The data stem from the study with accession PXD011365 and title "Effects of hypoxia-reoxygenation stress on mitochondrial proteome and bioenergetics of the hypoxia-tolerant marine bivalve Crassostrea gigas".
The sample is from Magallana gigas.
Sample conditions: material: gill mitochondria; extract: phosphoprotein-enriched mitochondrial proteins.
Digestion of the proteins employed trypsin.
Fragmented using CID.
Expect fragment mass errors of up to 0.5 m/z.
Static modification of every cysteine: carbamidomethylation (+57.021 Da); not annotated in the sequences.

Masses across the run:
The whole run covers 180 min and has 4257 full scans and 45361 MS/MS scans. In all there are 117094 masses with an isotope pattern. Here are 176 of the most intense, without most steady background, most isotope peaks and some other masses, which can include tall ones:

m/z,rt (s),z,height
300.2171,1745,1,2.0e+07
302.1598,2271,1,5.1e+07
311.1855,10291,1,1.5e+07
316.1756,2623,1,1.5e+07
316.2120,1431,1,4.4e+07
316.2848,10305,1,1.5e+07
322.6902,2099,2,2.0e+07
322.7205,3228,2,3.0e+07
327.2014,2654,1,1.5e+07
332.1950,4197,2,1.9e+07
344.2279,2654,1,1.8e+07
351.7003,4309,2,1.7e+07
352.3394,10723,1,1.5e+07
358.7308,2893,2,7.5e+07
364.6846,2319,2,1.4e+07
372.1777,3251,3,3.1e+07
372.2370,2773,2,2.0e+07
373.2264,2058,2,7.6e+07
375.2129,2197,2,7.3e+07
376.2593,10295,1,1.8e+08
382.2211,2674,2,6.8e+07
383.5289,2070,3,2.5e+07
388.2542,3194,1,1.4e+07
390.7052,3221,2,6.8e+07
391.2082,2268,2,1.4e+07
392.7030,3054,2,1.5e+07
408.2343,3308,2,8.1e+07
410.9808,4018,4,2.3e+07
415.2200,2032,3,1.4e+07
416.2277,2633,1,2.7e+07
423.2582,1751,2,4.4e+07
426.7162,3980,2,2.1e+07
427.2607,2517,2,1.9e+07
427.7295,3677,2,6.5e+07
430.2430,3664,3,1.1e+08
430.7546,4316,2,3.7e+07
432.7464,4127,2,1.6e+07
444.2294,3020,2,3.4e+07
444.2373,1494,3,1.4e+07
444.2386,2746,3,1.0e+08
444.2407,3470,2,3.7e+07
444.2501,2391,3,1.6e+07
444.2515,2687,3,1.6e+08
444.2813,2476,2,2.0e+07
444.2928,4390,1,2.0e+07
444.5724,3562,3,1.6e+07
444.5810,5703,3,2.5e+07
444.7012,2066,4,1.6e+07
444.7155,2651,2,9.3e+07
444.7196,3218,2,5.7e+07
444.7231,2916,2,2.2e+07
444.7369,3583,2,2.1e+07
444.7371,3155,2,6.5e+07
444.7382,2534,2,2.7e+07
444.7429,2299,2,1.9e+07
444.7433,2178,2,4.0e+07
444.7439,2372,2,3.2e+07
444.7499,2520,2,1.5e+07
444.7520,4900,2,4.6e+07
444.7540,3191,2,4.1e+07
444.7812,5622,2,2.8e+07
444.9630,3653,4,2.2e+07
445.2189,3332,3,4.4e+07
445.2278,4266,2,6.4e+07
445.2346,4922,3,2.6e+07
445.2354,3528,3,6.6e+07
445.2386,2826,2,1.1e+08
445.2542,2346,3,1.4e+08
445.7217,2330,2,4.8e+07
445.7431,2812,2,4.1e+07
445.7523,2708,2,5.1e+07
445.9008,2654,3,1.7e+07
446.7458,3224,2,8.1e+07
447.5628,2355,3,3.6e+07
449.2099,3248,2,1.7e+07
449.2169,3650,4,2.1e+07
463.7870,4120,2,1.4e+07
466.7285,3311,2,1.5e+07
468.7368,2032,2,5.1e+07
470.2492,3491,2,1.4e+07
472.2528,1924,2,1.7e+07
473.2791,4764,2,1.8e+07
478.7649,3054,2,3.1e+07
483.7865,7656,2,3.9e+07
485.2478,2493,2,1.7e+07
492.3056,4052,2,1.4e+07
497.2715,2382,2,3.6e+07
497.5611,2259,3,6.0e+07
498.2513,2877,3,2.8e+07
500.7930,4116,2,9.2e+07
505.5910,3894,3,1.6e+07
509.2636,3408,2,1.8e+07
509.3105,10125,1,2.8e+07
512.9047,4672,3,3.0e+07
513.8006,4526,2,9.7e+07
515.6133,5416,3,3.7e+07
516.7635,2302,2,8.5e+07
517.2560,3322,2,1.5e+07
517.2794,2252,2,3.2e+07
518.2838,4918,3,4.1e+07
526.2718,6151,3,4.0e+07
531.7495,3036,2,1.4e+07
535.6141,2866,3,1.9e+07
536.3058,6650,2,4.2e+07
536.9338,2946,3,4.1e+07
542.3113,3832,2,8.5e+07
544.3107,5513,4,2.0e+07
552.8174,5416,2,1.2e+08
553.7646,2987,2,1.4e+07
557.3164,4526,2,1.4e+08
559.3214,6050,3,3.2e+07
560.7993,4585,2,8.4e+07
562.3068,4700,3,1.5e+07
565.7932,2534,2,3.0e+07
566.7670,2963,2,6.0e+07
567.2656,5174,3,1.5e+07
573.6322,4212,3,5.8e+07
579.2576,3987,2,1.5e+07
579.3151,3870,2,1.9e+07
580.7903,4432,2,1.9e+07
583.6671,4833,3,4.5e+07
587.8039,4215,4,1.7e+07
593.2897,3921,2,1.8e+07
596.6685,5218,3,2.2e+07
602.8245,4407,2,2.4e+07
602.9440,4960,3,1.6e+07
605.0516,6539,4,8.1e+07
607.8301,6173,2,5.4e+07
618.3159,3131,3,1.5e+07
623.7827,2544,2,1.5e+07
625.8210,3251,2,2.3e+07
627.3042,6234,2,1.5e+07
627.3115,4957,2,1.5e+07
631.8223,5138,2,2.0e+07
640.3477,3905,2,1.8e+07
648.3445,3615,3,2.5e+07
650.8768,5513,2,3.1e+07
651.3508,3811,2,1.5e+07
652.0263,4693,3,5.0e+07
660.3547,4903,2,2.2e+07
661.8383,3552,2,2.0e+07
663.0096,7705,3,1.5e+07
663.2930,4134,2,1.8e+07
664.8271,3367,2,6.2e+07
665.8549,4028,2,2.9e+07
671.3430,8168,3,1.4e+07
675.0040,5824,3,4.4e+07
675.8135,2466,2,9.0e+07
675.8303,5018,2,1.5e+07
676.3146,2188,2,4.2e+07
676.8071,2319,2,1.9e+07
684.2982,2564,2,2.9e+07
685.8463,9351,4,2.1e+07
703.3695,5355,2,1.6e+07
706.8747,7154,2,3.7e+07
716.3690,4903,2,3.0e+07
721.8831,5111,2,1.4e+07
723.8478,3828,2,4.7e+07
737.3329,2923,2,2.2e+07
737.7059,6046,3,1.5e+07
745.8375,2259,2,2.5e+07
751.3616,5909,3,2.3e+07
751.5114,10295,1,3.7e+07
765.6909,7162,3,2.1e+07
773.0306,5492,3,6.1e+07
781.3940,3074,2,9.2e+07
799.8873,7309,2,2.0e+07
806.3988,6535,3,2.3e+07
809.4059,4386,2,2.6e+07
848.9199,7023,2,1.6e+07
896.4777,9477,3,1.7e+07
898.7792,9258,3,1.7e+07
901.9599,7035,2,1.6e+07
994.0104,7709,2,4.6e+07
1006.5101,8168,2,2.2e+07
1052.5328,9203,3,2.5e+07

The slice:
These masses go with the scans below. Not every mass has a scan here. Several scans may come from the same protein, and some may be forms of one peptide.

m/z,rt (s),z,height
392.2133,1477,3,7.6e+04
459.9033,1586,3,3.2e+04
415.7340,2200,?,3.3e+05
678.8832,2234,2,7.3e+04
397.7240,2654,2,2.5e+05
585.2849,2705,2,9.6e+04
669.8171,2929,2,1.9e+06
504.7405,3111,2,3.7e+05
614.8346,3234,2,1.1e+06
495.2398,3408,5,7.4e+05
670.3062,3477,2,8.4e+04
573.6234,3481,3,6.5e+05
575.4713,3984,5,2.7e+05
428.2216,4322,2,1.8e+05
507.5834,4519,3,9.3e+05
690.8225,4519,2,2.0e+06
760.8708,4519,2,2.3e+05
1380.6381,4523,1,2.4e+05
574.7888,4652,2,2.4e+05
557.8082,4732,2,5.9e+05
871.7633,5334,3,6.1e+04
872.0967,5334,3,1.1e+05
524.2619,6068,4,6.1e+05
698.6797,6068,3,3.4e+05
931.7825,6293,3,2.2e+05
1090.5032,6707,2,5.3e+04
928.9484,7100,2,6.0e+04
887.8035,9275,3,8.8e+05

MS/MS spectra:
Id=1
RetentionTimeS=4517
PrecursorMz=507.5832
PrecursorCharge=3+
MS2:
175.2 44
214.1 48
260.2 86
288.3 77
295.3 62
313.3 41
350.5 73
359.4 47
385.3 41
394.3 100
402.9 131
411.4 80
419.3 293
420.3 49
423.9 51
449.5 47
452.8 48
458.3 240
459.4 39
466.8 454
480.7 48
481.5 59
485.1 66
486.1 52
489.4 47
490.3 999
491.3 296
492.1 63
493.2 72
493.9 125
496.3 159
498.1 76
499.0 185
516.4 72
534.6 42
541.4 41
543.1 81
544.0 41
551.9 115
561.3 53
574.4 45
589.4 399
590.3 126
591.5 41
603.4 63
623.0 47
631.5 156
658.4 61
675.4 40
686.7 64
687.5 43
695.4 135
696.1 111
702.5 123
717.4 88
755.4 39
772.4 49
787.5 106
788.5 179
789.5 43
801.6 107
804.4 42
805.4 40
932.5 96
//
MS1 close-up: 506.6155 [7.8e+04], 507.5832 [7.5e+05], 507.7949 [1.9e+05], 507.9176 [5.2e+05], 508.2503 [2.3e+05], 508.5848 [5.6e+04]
Top candidate: MKDWNEQVAMIR - high
Assignments:
- y1, 175.2
- b2, 260.2
- y2, 288.3
- y6(2+), 359.4
- b6(2+), 402.9
- y3, 419.3
- y3 isotope, 420.3
- y7(2+), 423.9
- b7(2+), 466.8
- y4, 490.3
- y4 isotope, 491.3
- b8(2+), 516.4
- b9(2+), 551.9
- b4, 561.3
- y5, 589.4
- y5 isotope, 590.3
- y10(2+), 631.5
- b5, 675.4
- y11(2+), 695.4
- y6, 717.4
- b6, 804.4
- b7, 932.5

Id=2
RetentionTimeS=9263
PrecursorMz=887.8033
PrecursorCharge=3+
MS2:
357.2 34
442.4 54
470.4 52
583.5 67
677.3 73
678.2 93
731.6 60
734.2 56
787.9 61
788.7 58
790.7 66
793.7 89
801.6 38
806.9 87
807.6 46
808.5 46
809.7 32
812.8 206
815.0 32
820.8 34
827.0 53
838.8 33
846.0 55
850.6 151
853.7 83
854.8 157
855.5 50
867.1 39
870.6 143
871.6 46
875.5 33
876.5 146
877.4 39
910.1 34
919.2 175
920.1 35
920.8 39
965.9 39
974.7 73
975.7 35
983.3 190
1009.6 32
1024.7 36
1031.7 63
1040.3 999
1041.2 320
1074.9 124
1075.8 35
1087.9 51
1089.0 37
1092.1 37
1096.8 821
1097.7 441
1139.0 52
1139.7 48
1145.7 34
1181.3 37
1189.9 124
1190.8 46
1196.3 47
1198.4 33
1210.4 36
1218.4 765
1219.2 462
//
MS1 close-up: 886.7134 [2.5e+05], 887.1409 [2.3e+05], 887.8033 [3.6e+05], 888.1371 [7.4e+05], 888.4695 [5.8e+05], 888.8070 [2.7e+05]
Top candidate: LLGWLNQEQLISEQFSEETLKR - high
Assignments:
- b4, 470.4
- b5, 583.5
- y11(2+), 677.3
- y19(3+), 793.7
- y20(3+), 812.8
- b14(2+), 827.0
- y21(3+), 850.6
- y14(2+), 854.8
- y15(2+), 919.2
- y16(2+), 983.3
- y8, 1009.6
- y17(2+), 1040.3
- y18(2+), 1096.8
- y19(2+), 1189.9
- y20(2+), 1218.4

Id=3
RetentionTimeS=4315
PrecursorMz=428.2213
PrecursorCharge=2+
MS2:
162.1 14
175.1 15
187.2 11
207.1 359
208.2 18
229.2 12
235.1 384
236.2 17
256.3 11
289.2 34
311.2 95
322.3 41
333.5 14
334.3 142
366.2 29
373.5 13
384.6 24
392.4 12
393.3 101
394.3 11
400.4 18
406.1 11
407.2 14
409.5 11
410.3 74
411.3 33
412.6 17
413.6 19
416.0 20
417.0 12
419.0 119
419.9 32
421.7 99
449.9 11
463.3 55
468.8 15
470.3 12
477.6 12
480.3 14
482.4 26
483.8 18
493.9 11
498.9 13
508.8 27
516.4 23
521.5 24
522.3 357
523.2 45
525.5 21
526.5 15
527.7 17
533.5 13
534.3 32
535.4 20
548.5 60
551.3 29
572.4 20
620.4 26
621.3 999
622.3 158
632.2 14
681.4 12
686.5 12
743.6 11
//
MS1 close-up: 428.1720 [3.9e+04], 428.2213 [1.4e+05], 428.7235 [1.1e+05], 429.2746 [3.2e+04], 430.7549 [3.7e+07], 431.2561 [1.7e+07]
Top candidate: unknown

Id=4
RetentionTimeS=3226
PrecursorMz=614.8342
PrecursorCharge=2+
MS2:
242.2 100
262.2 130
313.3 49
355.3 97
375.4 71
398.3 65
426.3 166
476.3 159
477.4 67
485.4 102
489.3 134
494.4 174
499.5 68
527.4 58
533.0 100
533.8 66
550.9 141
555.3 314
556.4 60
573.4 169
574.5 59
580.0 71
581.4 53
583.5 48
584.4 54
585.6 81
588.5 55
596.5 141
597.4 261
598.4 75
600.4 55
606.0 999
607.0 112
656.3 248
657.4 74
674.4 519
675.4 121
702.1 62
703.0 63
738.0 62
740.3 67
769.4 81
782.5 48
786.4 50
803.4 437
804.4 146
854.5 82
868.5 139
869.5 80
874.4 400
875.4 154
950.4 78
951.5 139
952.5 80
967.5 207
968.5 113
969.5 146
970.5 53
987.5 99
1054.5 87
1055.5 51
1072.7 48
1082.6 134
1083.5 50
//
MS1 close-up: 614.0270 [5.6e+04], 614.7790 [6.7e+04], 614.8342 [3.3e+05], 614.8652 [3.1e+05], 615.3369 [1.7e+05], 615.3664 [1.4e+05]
Top candidate: GAILAEGQNLSR - high
Assignments:
- b3, 242.2
- y2, 262.2
- b4, 355.3
- y3, 375.4
- a5, 398.3
- b5, 426.3
- y9-H2O(2+), 485.4
- y4, 489.3
- y9(2+), 494.4
- a6, 527.4
- y10(2+), 550.9
- b6, 555.3
- b6 isotope, 556.4
- a7, 584.4
- y5-NH3, 600.4
- precursor-H2O(2+), 606.0
- y6, 674.4
- y6 isotope, 675.4
- b8, 740.3
- y7-NH3, 786.4
- y7, 803.4
- y7 isotope, 804.4
- b9, 854.5
- y8, 874.4
- y8 isotope, 875.4
- b10-NH3, 950.4
- b10, 967.5
- b10 isotope, 968.5
- y9-H2O, 969.5
- y9, 987.5
- b11, 1054.5
- b11 isotope, 1055.5
- y10-H2O, 1082.6

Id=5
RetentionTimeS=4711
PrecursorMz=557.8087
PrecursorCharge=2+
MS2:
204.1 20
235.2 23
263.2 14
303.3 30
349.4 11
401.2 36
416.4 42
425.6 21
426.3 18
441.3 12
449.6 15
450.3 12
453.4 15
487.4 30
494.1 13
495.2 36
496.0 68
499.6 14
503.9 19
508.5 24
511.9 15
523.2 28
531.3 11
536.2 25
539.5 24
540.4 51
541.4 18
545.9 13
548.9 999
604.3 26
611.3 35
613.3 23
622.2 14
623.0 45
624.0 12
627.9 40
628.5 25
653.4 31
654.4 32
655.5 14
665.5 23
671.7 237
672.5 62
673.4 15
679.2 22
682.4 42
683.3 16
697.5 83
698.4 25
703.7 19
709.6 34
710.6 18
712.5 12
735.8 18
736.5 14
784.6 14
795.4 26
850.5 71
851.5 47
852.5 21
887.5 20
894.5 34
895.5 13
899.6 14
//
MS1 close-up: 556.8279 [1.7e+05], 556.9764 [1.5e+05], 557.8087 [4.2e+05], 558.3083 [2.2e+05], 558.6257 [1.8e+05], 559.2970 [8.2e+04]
Top candidate: QSDSPLALVGK - high
Assignments:
- y3, 303.3
- b4-NH3, 401.2
- y4, 416.4
- y5, 487.4
- precursor-H2O(2+), 548.9
- b6-NH3, 611.3
- b7-NH3, 682.4
- b7-NH3 isotope, 683.3
- y7, 697.5
- y7 isotope, 698.4
- b8-NH3, 795.4
- b9-NH3, 894.5
- b9-NH3 isotope, 895.5

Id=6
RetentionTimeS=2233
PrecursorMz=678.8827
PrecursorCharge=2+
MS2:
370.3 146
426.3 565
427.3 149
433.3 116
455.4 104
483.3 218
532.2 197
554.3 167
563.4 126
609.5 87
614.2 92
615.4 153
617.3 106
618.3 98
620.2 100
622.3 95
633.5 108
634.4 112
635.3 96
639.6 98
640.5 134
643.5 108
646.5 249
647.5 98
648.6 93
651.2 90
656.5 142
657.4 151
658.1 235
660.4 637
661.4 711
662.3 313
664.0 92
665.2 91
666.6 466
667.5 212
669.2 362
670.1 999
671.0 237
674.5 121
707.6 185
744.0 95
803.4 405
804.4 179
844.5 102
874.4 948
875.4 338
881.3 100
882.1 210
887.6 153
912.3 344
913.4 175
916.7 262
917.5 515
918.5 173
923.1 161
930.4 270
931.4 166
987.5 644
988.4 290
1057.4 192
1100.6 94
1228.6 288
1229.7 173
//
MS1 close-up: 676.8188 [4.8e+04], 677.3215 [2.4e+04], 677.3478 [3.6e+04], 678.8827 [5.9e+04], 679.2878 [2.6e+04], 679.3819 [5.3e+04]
Compared with scan 4, the neutral mass is about 128.10 Da heavier. The peaks in common include that scan's y6, y7, y8 and y9. Moved by the same mass: that scan's b3 to 370.3 (b4 here), b4 to 483.3 (b5 here), b5 to 554.3 (b6 here), y4 to 617.3 (y5 here).
Top candidate: KGAILAEGQNLSR - high
Assignments:
- b4, 370.3
- b5, 483.3
- b6, 554.3
- y5, 617.3
- precursor-H2O(2+), 670.1
- y6, 674.5
- y7, 803.4
- y7 isotope, 804.4
- y8, 874.4
- y8 isotope, 875.4
- y9, 987.5
- y9 isotope, 988.4
- y10, 1100.6
- y12, 1228.6
- y12 isotope, 1229.7

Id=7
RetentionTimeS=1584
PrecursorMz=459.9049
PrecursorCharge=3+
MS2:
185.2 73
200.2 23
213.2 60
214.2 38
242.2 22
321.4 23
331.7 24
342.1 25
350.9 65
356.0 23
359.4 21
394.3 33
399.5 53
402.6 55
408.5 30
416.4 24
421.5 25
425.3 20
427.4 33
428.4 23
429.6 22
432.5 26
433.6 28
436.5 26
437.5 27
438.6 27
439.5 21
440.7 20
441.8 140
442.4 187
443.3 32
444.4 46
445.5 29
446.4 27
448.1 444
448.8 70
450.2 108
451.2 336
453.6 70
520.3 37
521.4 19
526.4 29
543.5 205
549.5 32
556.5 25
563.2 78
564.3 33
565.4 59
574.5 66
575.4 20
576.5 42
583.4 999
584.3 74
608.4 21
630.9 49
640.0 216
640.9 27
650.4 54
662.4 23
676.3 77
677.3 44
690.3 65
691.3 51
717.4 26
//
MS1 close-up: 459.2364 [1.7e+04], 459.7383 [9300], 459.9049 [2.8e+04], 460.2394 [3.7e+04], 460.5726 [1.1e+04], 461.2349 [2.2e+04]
Top candidate: VLTHNYSTEVSK - low
Assignments:
- b2, 213.2
- b8-NH3(2+) or b8-H2O(2+), 450.2
- b4, 451.2
- y5, 563.2
- y5 isotope, 564.3
- b5, 565.4
- y10(2+), 583.4
- y11(2+), 640.0
- y6, 650.4

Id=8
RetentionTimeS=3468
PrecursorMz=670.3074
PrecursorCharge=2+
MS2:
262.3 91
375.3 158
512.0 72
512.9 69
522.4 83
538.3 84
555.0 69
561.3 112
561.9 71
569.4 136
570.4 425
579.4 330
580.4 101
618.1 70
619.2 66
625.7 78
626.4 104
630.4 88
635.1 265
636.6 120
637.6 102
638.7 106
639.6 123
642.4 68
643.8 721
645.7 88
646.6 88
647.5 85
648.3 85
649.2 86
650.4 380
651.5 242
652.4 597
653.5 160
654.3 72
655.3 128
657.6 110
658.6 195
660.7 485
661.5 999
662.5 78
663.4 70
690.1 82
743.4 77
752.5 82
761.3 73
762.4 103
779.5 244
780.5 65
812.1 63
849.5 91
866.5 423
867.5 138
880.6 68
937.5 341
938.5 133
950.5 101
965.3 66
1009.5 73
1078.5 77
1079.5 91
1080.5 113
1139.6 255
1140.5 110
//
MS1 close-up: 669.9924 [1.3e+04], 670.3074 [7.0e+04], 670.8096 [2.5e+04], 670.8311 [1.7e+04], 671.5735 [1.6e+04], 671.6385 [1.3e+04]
Top candidate: AEN[Deamidated]SASEAGFISR - fairly high
Assignments:
- y2, 262.3
- y3, 375.3
- y4, 522.4
- b6, 561.3
- y11(2+), 570.4
- y5, 579.4
- y5 isotope, 580.4
- y12(2+), 635.1
- y6, 650.4
- precursor-H2O(2+), 661.5
- b8-H2O, 743.4
- b8, 761.3
- y7, 779.5
- y7 isotope, 780.5
- y8, 866.5
- y8 isotope, 867.5
- y9, 937.5
- y9 isotope, 938.5
- b10, 965.3
- b11, 1078.5
- y11, 1139.6
- y11 isotope, 1140.5

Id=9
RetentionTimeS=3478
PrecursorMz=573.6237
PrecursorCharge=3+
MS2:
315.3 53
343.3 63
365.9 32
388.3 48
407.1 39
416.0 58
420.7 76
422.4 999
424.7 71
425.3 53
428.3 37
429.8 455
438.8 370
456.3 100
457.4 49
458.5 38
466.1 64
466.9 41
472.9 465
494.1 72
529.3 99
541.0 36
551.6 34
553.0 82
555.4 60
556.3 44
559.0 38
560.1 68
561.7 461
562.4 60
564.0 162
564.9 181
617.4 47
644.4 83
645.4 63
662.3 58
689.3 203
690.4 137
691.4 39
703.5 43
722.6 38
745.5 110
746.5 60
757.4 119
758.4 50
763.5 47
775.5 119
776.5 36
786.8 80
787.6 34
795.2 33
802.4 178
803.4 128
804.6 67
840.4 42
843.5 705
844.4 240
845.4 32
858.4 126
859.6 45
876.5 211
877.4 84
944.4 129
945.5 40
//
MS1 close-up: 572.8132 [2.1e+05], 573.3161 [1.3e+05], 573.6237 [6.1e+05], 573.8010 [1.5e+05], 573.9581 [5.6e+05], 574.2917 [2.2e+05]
Top candidate: EKEAGFITPENVEQK - high
Assignments:
- b7(2+), 388.3
- y7(2+), 422.4
- b8-H2O(2+), 429.8
- b8(2+), 438.8
- y8(2+), 472.9
- y9(2+), 529.3
- y5, 617.4
- b6-H2O, 644.4
- b6, 662.3
- b7-H2O, 757.4
- b7-H2O isotope, 758.4
- b7, 775.5
- b7 isotope, 776.5
- y7, 843.5
- y7 isotope, 844.4
- b8-H2O, 858.4
- b8-H2O isotope, 859.6
- b8, 876.5
- b8 isotope, 877.4
- y8, 944.4
- y8 isotope, 945.5

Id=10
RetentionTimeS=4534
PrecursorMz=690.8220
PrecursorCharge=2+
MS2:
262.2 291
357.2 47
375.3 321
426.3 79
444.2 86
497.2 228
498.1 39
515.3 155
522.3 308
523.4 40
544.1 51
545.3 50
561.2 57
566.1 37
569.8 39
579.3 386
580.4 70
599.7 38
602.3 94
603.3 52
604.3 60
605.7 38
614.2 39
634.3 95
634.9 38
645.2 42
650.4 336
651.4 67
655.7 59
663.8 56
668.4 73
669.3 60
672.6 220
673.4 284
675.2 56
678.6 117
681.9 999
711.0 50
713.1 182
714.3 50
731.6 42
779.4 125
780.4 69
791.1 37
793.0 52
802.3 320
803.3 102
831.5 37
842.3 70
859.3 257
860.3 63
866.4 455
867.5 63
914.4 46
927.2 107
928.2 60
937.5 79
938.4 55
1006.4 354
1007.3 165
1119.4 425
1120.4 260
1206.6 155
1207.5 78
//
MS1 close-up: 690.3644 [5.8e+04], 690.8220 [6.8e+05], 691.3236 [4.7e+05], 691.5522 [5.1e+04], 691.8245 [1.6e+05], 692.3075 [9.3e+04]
Against scan 8, the neutral mass is about 41.03 Da heavier. The peaks in common include scan 8's y2, y3, y4, y5, y6, y7, y8 and y9. Moved by the same mass: scan 8's b6 to 602.3, b8 to 802.3, b10 to 1006.4, b11 to 1119.4.
Top candidate: [Acetyl]-AENSASEAGFISR - high
Assignments:
- y2, 262.2
- y3, 375.3
- b4, 444.2
- b5-H2O, 497.2
- b5, 515.3
- y4, 522.3
- y4 isotope, 523.4
- y11(2+), 569.8
- y5, 579.3
- y5 isotope, 580.4
- b6, 602.3
- y12(2+), 634.3
- y6, 650.4
- y6 isotope, 651.4
- precursor-H2O(2+), 681.9
- b7-H2O, 713.1
- y7, 779.4
- y7 isotope, 780.4
- b8, 802.3
- b8 isotope, 803.3
- b9-NH3, 842.3
- b9, 859.3
- b9 isotope, 860.3
- y8, 866.4
- y8 isotope, 867.5
- y9, 937.5
- y9 isotope, 938.4
- b10, 1006.4
- b10 isotope, 1007.3
- b11, 1119.4
- b11 isotope, 1120.4
- b12, 1206.6
- b12 isotope, 1207.5

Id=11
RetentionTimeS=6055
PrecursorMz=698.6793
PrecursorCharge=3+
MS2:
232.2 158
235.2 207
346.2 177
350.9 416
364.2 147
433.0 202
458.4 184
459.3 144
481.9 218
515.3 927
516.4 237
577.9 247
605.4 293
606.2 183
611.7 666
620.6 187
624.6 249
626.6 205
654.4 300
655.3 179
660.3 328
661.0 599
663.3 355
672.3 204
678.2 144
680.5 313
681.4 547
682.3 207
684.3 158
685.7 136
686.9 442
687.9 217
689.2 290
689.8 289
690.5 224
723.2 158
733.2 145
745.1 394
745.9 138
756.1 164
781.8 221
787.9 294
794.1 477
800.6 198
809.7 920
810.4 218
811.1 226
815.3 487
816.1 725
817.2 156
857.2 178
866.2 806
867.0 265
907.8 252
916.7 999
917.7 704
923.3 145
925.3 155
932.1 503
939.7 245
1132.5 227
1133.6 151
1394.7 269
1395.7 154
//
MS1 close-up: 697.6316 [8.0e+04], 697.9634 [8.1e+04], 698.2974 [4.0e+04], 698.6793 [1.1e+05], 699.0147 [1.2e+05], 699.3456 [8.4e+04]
Top candidate: DFTLEQLREFDGKGPEGR - high
Assignments:
- y2, 232.2
- a2, 235.2
- b3-H2O, 346.2
- y7(2+), 350.9
- b3, 364.2
- y4, 458.4
- y9(2+), 481.9
- y5, 515.3
- y5 isotope, 516.4
- y15(3+), 577.9
- y16(3+), 611.7
- y11(2+), 624.6
- y17(3+), 660.3
- y13(2+), 745.1
- y14-H2O(2+), 800.6
- y14(2+), 809.7
- y8, 815.3
- y15(2+), 866.2
- y16(2+), 916.7
- b16(2+), 932.1
- b9, 1132.5
- b9 isotope, 1133.6
- b11, 1394.7
- b11 isotope, 1395.7

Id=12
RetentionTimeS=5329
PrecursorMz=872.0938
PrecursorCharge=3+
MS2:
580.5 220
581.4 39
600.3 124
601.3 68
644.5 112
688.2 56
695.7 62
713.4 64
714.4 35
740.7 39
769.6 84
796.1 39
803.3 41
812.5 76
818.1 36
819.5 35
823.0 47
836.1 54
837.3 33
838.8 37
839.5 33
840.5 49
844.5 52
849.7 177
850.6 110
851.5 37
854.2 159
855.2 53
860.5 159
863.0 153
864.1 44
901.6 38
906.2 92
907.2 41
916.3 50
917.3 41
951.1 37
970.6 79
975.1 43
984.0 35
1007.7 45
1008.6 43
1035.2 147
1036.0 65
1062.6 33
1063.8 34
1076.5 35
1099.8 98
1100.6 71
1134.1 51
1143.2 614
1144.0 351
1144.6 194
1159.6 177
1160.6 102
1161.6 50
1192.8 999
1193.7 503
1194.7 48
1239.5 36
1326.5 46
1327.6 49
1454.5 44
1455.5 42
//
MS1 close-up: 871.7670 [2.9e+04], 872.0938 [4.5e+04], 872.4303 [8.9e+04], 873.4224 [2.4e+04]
Top candidate: TQVSEEEICYSKPSYVIPENLK as its M+1 isotope - high
Assignments:
- y10(2+), 580.5
- y5, 600.3
- y11(2+), 644.5
- y6, 713.4
- y6 isotope, 714.4
- y13(2+), 769.6
- b7, 803.3
- y7, 812.5
- y14(2+), 849.7
- b15(2+), 901.6
- y15(2+), 906.2
- b8, 916.3
- b16(2+), 951.1
- y16(2+), 970.6
- y17(2+), 1035.2
- y9, 1062.6
- b9, 1076.5
- y18(2+), 1099.8
- y19(2+), 1143.2
- y10, 1159.6
- y10 isotope, 1160.6
- y20(2+), 1192.8
- b10, 1239.5
- b11, 1326.5
- b12, 1454.5
- b12 isotope, 1455.5

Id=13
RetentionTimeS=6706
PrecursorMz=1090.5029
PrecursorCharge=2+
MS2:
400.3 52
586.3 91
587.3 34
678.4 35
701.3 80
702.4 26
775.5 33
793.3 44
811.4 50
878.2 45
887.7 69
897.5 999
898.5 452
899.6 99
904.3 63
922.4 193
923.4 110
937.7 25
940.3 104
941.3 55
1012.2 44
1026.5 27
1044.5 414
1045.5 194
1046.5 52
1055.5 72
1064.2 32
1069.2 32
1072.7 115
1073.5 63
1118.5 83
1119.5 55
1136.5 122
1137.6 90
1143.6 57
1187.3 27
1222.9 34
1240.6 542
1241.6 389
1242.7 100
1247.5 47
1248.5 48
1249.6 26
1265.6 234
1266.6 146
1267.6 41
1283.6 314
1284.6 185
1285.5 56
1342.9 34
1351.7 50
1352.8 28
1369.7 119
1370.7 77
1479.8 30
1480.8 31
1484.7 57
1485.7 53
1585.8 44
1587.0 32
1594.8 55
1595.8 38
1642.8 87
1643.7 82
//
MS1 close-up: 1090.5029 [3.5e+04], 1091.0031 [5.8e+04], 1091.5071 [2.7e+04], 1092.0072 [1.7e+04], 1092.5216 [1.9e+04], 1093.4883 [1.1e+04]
Top candidate: GTFTMGTDEPVFPVDGEGPAR - high
Assignments:
- y4, 400.3
- y6, 586.3
- y6 isotope, 587.3
- b7-H2O, 678.4
- y7, 701.3
- y7 isotope, 702.4
- b8-H2O, 793.3
- b8, 811.4
- y9, 897.5
- y9 isotope, 898.5
- b9-H2O, 922.4
- b9-H2O isotope, 923.4
- b9, 940.3
- b9 isotope, 941.3
- y10-H2O, 1026.5
- y10, 1044.5
- y10 isotope, 1045.5
- b11-H2O, 1118.5
- b11, 1136.5
- b11 isotope, 1137.6
- y11, 1143.6
- y12, 1240.6
- y12 isotope, 1241.6
- b12-H2O, 1265.6
- b12-H2O isotope, 1266.6
- b12, 1283.6
- b12 isotope, 1284.6
- y13-H2O, 1351.7
- y13-H2O isotope, 1352.8
- y13, 1369.7
- y13 isotope, 1370.7
- b14, 1479.8
- b14 isotope, 1480.8
- y14, 1484.7
- y14 isotope, 1485.7
- y15, 1585.8
- y15 isotope, 1587.0
- b15, 1594.8
- b15 isotope, 1595.8
- y16, 1642.8
- y16 isotope, 1643.7

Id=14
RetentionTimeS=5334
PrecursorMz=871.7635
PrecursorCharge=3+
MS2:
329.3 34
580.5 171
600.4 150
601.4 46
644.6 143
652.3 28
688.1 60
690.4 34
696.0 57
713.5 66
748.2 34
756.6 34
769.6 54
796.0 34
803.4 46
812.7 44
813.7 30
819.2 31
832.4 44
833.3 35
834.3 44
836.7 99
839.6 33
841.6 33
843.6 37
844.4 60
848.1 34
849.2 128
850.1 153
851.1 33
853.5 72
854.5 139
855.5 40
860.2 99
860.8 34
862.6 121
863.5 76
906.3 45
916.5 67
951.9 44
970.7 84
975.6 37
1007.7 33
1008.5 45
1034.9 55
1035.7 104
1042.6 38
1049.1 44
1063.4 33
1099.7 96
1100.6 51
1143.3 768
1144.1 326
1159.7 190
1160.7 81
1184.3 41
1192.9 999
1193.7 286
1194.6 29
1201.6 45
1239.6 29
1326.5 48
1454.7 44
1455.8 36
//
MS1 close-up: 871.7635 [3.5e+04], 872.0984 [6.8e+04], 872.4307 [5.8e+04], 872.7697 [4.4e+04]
Top candidate: TQVSEEEICYSKPSYVIPENLK - high
Assignments:
- b3, 329.3
- y10(2+), 580.5
- y5, 600.4
- y5 isotope, 601.4
- y11(2+), 644.6
- y12(2+), 688.1
- y6, 713.5
- y13(2+), 769.6
- b7, 803.4
- y14(2+), 849.2
- y15(2+), 906.3
- b8, 916.5
- y16(2+), 970.7
- y8, 975.6
- b17(2+), 1007.7
- y18(2+), 1099.7
- y19(2+), 1143.3
- y10, 1159.7
- y10 isotope, 1160.7
- y20(2+), 1192.9
- b10, 1239.6
- b11, 1326.5
- b12, 1454.7
- b12 isotope, 1455.8

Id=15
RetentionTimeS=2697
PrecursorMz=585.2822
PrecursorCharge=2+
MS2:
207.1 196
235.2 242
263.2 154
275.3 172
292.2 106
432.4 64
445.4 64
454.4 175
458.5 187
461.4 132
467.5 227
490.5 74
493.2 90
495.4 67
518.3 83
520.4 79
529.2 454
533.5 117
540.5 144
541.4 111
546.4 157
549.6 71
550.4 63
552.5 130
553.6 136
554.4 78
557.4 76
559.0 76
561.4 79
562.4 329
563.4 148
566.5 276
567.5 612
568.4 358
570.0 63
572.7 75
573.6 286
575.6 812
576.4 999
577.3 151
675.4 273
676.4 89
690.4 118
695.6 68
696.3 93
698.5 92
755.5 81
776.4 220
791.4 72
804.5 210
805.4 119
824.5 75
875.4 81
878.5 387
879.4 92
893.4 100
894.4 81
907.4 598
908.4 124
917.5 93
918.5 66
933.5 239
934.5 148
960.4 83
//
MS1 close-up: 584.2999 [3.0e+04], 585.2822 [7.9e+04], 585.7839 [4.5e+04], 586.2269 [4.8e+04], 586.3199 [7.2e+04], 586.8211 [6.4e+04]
Top candidate: YVMTENGVTR - high
Assignments:
- a2, 235.2
- b2, 263.2
- y4, 432.4
- y8-H2O(2+), 445.4
- y8(2+), 454.4
- y5, 546.4
- precursor-H2O(2+), 576.4
- y6, 675.4
- y6 isotope, 676.4
- y7, 776.4
- y8, 907.4
- y8 isotope, 908.4

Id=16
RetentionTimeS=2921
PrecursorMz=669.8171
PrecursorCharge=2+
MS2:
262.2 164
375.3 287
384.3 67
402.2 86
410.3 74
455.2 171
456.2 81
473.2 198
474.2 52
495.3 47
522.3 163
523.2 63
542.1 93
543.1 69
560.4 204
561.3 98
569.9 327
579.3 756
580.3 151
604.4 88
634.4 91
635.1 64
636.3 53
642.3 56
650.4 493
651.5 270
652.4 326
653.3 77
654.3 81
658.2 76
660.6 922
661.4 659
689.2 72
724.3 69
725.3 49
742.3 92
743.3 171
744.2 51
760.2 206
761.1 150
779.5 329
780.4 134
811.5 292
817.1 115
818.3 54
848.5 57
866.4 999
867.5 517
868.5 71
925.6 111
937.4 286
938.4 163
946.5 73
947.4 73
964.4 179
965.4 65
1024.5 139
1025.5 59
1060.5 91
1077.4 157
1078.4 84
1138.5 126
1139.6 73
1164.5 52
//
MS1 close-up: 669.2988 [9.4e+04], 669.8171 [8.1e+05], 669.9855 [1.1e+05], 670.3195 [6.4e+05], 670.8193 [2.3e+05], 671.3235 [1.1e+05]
Relative to scan 8, the neutral mass is about 0.98 Da lighter. Shared peaks include that scan's y2, y3, y4, y5, y6, y7, y8 and y9.
Top candidate: AENSASEAGFISR - high
Assignments:
- y2, 262.2
- y3, 375.3
- b4-H2O, 384.3
- b4, 402.2
- b5-H2O, 455.2
- b5, 473.2
- b5 isotope, 474.2
- y4, 522.3
- y4 isotope, 523.2
- y11(2+), 569.9
- y5, 579.3
- y5 isotope, 580.3
- y12(2+), 634.4
- y6, 650.4
- y6 isotope, 651.5
- precursor-H2O(2+), 660.6
- b7, 689.2
- b8-H2O, 742.3
- b8-NH3, 743.3
- b8-NH3 isotope, 744.2
- b8, 760.2
- y7, 779.5
- y7 isotope, 780.4
- y8-H2O, 848.5
- y8, 866.4
- y8 isotope, 867.5
- y9, 937.4
- y9 isotope, 938.4
- b10-H2O, 946.5
- b10, 964.4
- b10 isotope, 965.4
- y10, 1024.5
- y10 isotope, 1025.5
- b11-NH3, 1060.5
- b11, 1077.4
- b11 isotope, 1078.4
- y11, 1138.5
- y11 isotope, 1139.6
- b12, 1164.5

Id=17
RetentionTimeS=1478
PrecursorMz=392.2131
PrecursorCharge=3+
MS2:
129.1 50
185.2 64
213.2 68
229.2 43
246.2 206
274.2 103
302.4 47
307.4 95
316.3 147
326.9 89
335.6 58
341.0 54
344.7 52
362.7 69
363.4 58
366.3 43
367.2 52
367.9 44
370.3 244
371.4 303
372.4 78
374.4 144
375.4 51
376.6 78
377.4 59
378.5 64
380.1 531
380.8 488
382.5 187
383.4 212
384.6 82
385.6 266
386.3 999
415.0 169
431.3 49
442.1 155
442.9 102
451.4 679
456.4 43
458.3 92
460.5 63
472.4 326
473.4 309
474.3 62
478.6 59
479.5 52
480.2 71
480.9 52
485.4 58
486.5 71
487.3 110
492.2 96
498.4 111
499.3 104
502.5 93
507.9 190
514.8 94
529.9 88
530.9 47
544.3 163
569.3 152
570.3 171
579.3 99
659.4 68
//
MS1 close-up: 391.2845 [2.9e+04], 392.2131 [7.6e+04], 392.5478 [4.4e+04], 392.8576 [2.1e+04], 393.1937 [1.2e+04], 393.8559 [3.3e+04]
Top candidate: CLNKDGVQIK - high
Assignments:
- y1-H2O, 129.1
- a2, 246.2
- b2, 274.2
- b5(2+), 316.3
- b6(2+), 344.7
- y3-H2O or b3-H2O, 370.3
- precursor-H2O(3+), 386.3
- y8(2+), 451.4
- b8(2+), 458.3
- y4, 487.3
- y9(2+), 507.9
- b9(2+), 514.8
- y5, 544.3
- y6, 659.4

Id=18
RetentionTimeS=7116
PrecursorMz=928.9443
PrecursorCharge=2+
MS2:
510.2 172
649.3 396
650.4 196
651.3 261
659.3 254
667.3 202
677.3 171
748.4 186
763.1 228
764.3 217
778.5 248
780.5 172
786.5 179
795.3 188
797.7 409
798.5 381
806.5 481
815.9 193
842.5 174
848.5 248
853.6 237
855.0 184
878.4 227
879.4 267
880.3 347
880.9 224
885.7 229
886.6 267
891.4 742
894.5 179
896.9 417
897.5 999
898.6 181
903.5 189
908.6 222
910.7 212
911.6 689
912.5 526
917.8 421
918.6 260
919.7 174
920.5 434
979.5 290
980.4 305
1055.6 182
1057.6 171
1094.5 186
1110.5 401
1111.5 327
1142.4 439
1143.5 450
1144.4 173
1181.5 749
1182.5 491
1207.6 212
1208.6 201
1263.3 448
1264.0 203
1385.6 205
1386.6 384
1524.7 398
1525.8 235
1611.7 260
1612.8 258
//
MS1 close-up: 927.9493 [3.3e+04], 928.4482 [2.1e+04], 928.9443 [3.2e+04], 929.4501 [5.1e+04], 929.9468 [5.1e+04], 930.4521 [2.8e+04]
Top candidate: VADSVGWSFLQNEYNK - high
Assignments:
- y5, 667.3
- y13(2+), 786.5
- y6, 795.3
- y15(2+), 879.4
- y7, 908.6
- y8, 1055.6
- y9, 1142.4
- y11, 1385.6

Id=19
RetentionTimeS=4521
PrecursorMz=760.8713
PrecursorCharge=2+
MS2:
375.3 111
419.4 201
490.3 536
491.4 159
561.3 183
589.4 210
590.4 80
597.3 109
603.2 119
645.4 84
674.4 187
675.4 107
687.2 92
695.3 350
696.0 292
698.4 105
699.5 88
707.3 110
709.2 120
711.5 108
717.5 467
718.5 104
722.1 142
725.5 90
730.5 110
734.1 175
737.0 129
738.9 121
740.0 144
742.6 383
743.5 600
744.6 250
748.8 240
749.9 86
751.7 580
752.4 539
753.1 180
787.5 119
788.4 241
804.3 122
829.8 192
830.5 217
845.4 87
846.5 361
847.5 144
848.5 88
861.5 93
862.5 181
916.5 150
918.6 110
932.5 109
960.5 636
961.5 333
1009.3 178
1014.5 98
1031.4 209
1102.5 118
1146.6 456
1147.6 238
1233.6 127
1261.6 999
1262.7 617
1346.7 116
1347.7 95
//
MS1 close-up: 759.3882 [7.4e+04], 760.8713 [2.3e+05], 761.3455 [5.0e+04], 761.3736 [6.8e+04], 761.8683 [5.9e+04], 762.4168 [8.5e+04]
Same neutral mass as scan 1, in a different charge state and at about the same time. The peaks in common include scan 1's b4, b6, b7, y3, y4, y5, y6 and y11(2+).
Top candidate: MKDWNEQVAMIR - high
Assignments:
- b3, 375.3
- y3, 419.4
- y4, 490.3
- y4 isotope, 491.4
- b4, 561.3
- y5, 589.4
- y5 isotope, 590.4
- y11(2+), 695.3
- y6, 717.5
- y6 isotope, 718.5
- precursor-H2O(2+), 751.7
- b6, 804.3
- y7, 846.5
- y7 isotope, 847.5
- b7, 932.5
- y8, 960.5
- y8 isotope, 961.5
- b8-NH3, 1014.5
- b8, 1031.4
- b9, 1102.5
- y9, 1146.6
- y9 isotope, 1147.6
- b10, 1233.6
- y10, 1261.6
- y10 isotope, 1262.7
- b11, 1346.7
- b11 isotope, 1347.7

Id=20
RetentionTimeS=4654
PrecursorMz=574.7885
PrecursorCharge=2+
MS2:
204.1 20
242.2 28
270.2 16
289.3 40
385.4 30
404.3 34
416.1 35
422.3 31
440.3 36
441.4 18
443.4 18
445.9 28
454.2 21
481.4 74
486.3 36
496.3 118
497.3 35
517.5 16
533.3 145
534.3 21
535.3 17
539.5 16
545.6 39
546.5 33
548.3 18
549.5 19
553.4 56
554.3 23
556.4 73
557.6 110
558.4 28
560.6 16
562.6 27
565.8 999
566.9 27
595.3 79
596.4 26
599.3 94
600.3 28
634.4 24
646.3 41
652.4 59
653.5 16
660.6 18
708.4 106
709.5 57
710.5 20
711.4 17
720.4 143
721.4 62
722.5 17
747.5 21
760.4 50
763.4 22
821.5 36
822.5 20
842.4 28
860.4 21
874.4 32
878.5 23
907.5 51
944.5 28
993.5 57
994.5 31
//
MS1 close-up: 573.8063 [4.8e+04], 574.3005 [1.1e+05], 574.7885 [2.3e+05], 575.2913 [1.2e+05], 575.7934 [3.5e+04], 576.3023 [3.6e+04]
Top candidate: QLFNIEDNR - high
Assignments:
- b2, 242.2
- y2, 289.3
- y3, 404.3
- b4-NH3, 486.3
- y4, 533.3
- y4 isotope, 534.3
- precursor-H2O(2+), 565.8
- b5-NH3, 599.3
- b5-NH3 isotope, 600.3
- y5, 646.3
- y6, 760.4
- b7-H2O, 842.4
- b7, 860.4
- y7, 907.5

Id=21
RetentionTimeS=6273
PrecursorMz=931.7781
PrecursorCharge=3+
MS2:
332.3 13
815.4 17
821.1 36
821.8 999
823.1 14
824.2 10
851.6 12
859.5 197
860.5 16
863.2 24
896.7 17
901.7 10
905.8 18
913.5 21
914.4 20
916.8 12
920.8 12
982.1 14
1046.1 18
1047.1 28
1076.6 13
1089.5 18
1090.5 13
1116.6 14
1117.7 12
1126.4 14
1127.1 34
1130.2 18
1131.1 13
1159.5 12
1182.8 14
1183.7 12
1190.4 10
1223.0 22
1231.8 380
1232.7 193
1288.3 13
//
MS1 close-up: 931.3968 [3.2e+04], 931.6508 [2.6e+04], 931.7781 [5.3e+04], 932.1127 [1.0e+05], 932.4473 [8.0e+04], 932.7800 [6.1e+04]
Top candidate: AFIPLCENMPSGSATKPGDVVTAMN[Deamidated]GK - medium
Assignments:
- y24(3+), 821.8
- y18(2+) or y25(3+), 859.5
- y24(2+), 1231.8

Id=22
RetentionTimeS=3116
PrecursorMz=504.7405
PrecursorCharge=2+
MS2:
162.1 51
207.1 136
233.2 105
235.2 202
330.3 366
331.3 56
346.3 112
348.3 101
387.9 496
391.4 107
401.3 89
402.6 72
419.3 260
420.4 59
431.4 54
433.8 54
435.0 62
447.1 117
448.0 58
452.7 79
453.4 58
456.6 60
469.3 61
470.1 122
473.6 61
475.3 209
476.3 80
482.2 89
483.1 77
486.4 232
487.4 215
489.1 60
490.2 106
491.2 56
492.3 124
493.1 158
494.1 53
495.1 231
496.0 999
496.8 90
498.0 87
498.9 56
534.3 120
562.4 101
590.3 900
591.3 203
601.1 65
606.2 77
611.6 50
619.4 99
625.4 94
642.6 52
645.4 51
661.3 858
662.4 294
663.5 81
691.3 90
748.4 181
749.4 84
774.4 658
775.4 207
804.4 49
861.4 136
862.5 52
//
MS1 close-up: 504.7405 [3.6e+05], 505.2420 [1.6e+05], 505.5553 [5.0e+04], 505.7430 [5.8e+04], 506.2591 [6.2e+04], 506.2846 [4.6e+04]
Top candidate: FSLADENGR - high
Assignments:
- a2, 207.1
- b2, 235.2
- b3-H2O, 330.3
- y3, 346.3
- b3, 348.3
- y7(2+), 387.9
- b4-H2O, 401.3
- b4, 419.3
- b4 isotope, 420.4
- y8(2+), 431.4
- y4, 475.3
- y4 isotope, 476.3
- precursor-H2O(2+), 496.0
- b5, 534.3
- y5, 590.3
- y5 isotope, 591.3
- b6-H2O, 645.4
- y6, 661.3
- y6 isotope, 662.4
- y7, 774.4
- y7 isotope, 775.4
- y8, 861.4
- y8 isotope, 862.5

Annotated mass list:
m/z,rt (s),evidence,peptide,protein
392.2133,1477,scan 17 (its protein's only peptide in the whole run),CLNKDGVQIK,Prohibitin (A0A8W8KLG8) (rests on one peptide)
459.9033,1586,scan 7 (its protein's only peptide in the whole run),VLTHNYSTEVSK (uncertain),"AP-1 complex subunit gamma (A0A8W8K1C6), if the peptide is right (rests on one peptide)"
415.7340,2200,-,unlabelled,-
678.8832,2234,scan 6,KGAILAEGQNLSR,Cytosol aminopeptidase (A0A8W8IZ94)
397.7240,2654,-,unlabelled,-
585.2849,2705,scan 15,YVMTENGVTR,VWFA domain-containing protein (A0A8W8N0D6)
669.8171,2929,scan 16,AENSASEAGFISR,Cytochrome b5 heme-binding domain-containing protein (A0A8W8L5J0)
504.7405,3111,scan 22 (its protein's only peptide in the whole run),FSLADENGR,2'-phosphotransferase (A0A8W8IBP8) (rests on one peptide)
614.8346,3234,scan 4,GAILAEGQNLSR,Cytosol aminopeptidase (A0A8W8IZ94)
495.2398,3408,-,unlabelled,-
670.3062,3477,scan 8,AEN[Deamidated]SASEAGFISR,Cytochrome b5 heme-binding domain-containing protein (A0A8W8L5J0)
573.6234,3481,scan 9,EKEAGFITPENVEQK,Small ribosomal subunit protein mS26 (A0A8W8IL67)
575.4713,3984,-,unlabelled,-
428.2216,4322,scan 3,unlabelled,-
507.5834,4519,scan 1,MKDWNEQVAMIR,Small ribosomal subunit protein mS26 (A0A8W8IL67)
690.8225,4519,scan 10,[Acetyl]-AENSASEAGFISR,Cytochrome b5 heme-binding domain-containing protein (A0A8W8L5J0)
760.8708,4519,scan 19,MKDWNEQVAMIR,Small ribosomal subunit protein mS26 (A0A8W8IL67)
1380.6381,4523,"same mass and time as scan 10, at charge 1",[Acetyl]-AENSASEAGFISR,Cytochrome b5 heme-binding domain-containing protein (A0A8W8L5J0)
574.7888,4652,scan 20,QLFNIEDNR,EF-hand domain-containing protein (A0A8W8JXS6)
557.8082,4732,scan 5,QSDSPLALVGK,Cytosol aminopeptidase (A0A8W8IZ94)
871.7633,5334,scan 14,TQVSEEEICYSKPSYVIPENLK,VWFA domain-containing protein (A0A8W8N0D6)
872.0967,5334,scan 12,TQVSEEEICYSKPSYVIPENLK as its M+1 isotope,VWFA domain-containing protein (A0A8W8N0D6)
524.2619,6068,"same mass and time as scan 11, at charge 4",DFTLEQLREFDGKGPEGR,Cytochrome b5 heme-binding domain-containing protein (A0A8W8L5J0)
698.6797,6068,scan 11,DFTLEQLREFDGKGPEGR,Cytochrome b5 heme-binding domain-containing protein (A0A8W8L5J0)
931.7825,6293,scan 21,AFIPLCENMPSGSATKPGDVVTAMN[Deamidated]GK (uncertain),"Cytosol aminopeptidase (A0A8W8IZ94), if the peptide is right"
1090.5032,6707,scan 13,GTFTMGTDEPVFPVDGEGPAR,Sulfatase-modifying factor enzyme-like domain-containing protein (A0A8W8LWU4)
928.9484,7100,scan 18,VADSVGWSFLQNEYNK,VWFA domain-containing protein (A0A8W8N0D6)
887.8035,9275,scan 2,LLGWLNQEQLISEQFSEETLKR,Small ribosomal subunit protein mS26 (A0A8W8IL67)

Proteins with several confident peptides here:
- Scans 1, 2, 9 and 19: 3 peptides of Small ribosomal subunit protein mS26 (A0A8W8IL67, Magallana gigas). These scans cover residues 113-124, 139-160 and 164-178 of its 212 residues.
- Scans 4, 5 and 6: 3 peptides of Cytosol aminopeptidase (A0A8W8IZ94, Magallana gigas). These scans cover residues 202-214 and 281-291 of its 529 residues. Scan 21 may belong here too.
- Scans 8, 10, 11 and 16: 2 peptides of Cytochrome b5 heme-binding domain-containing protein (A0A8W8L5J0, Magallana gigas). These scans cover residues 2-14 and 62-79 of its 192 residues.
- Scans 12, 14, 15 and 18: 3 peptides of VWFA domain-containing protein (A0A8W8N0D6, Magallana gigas). These scans cover residues 36-51, 118-139 and 654-663 of its 1084 residues.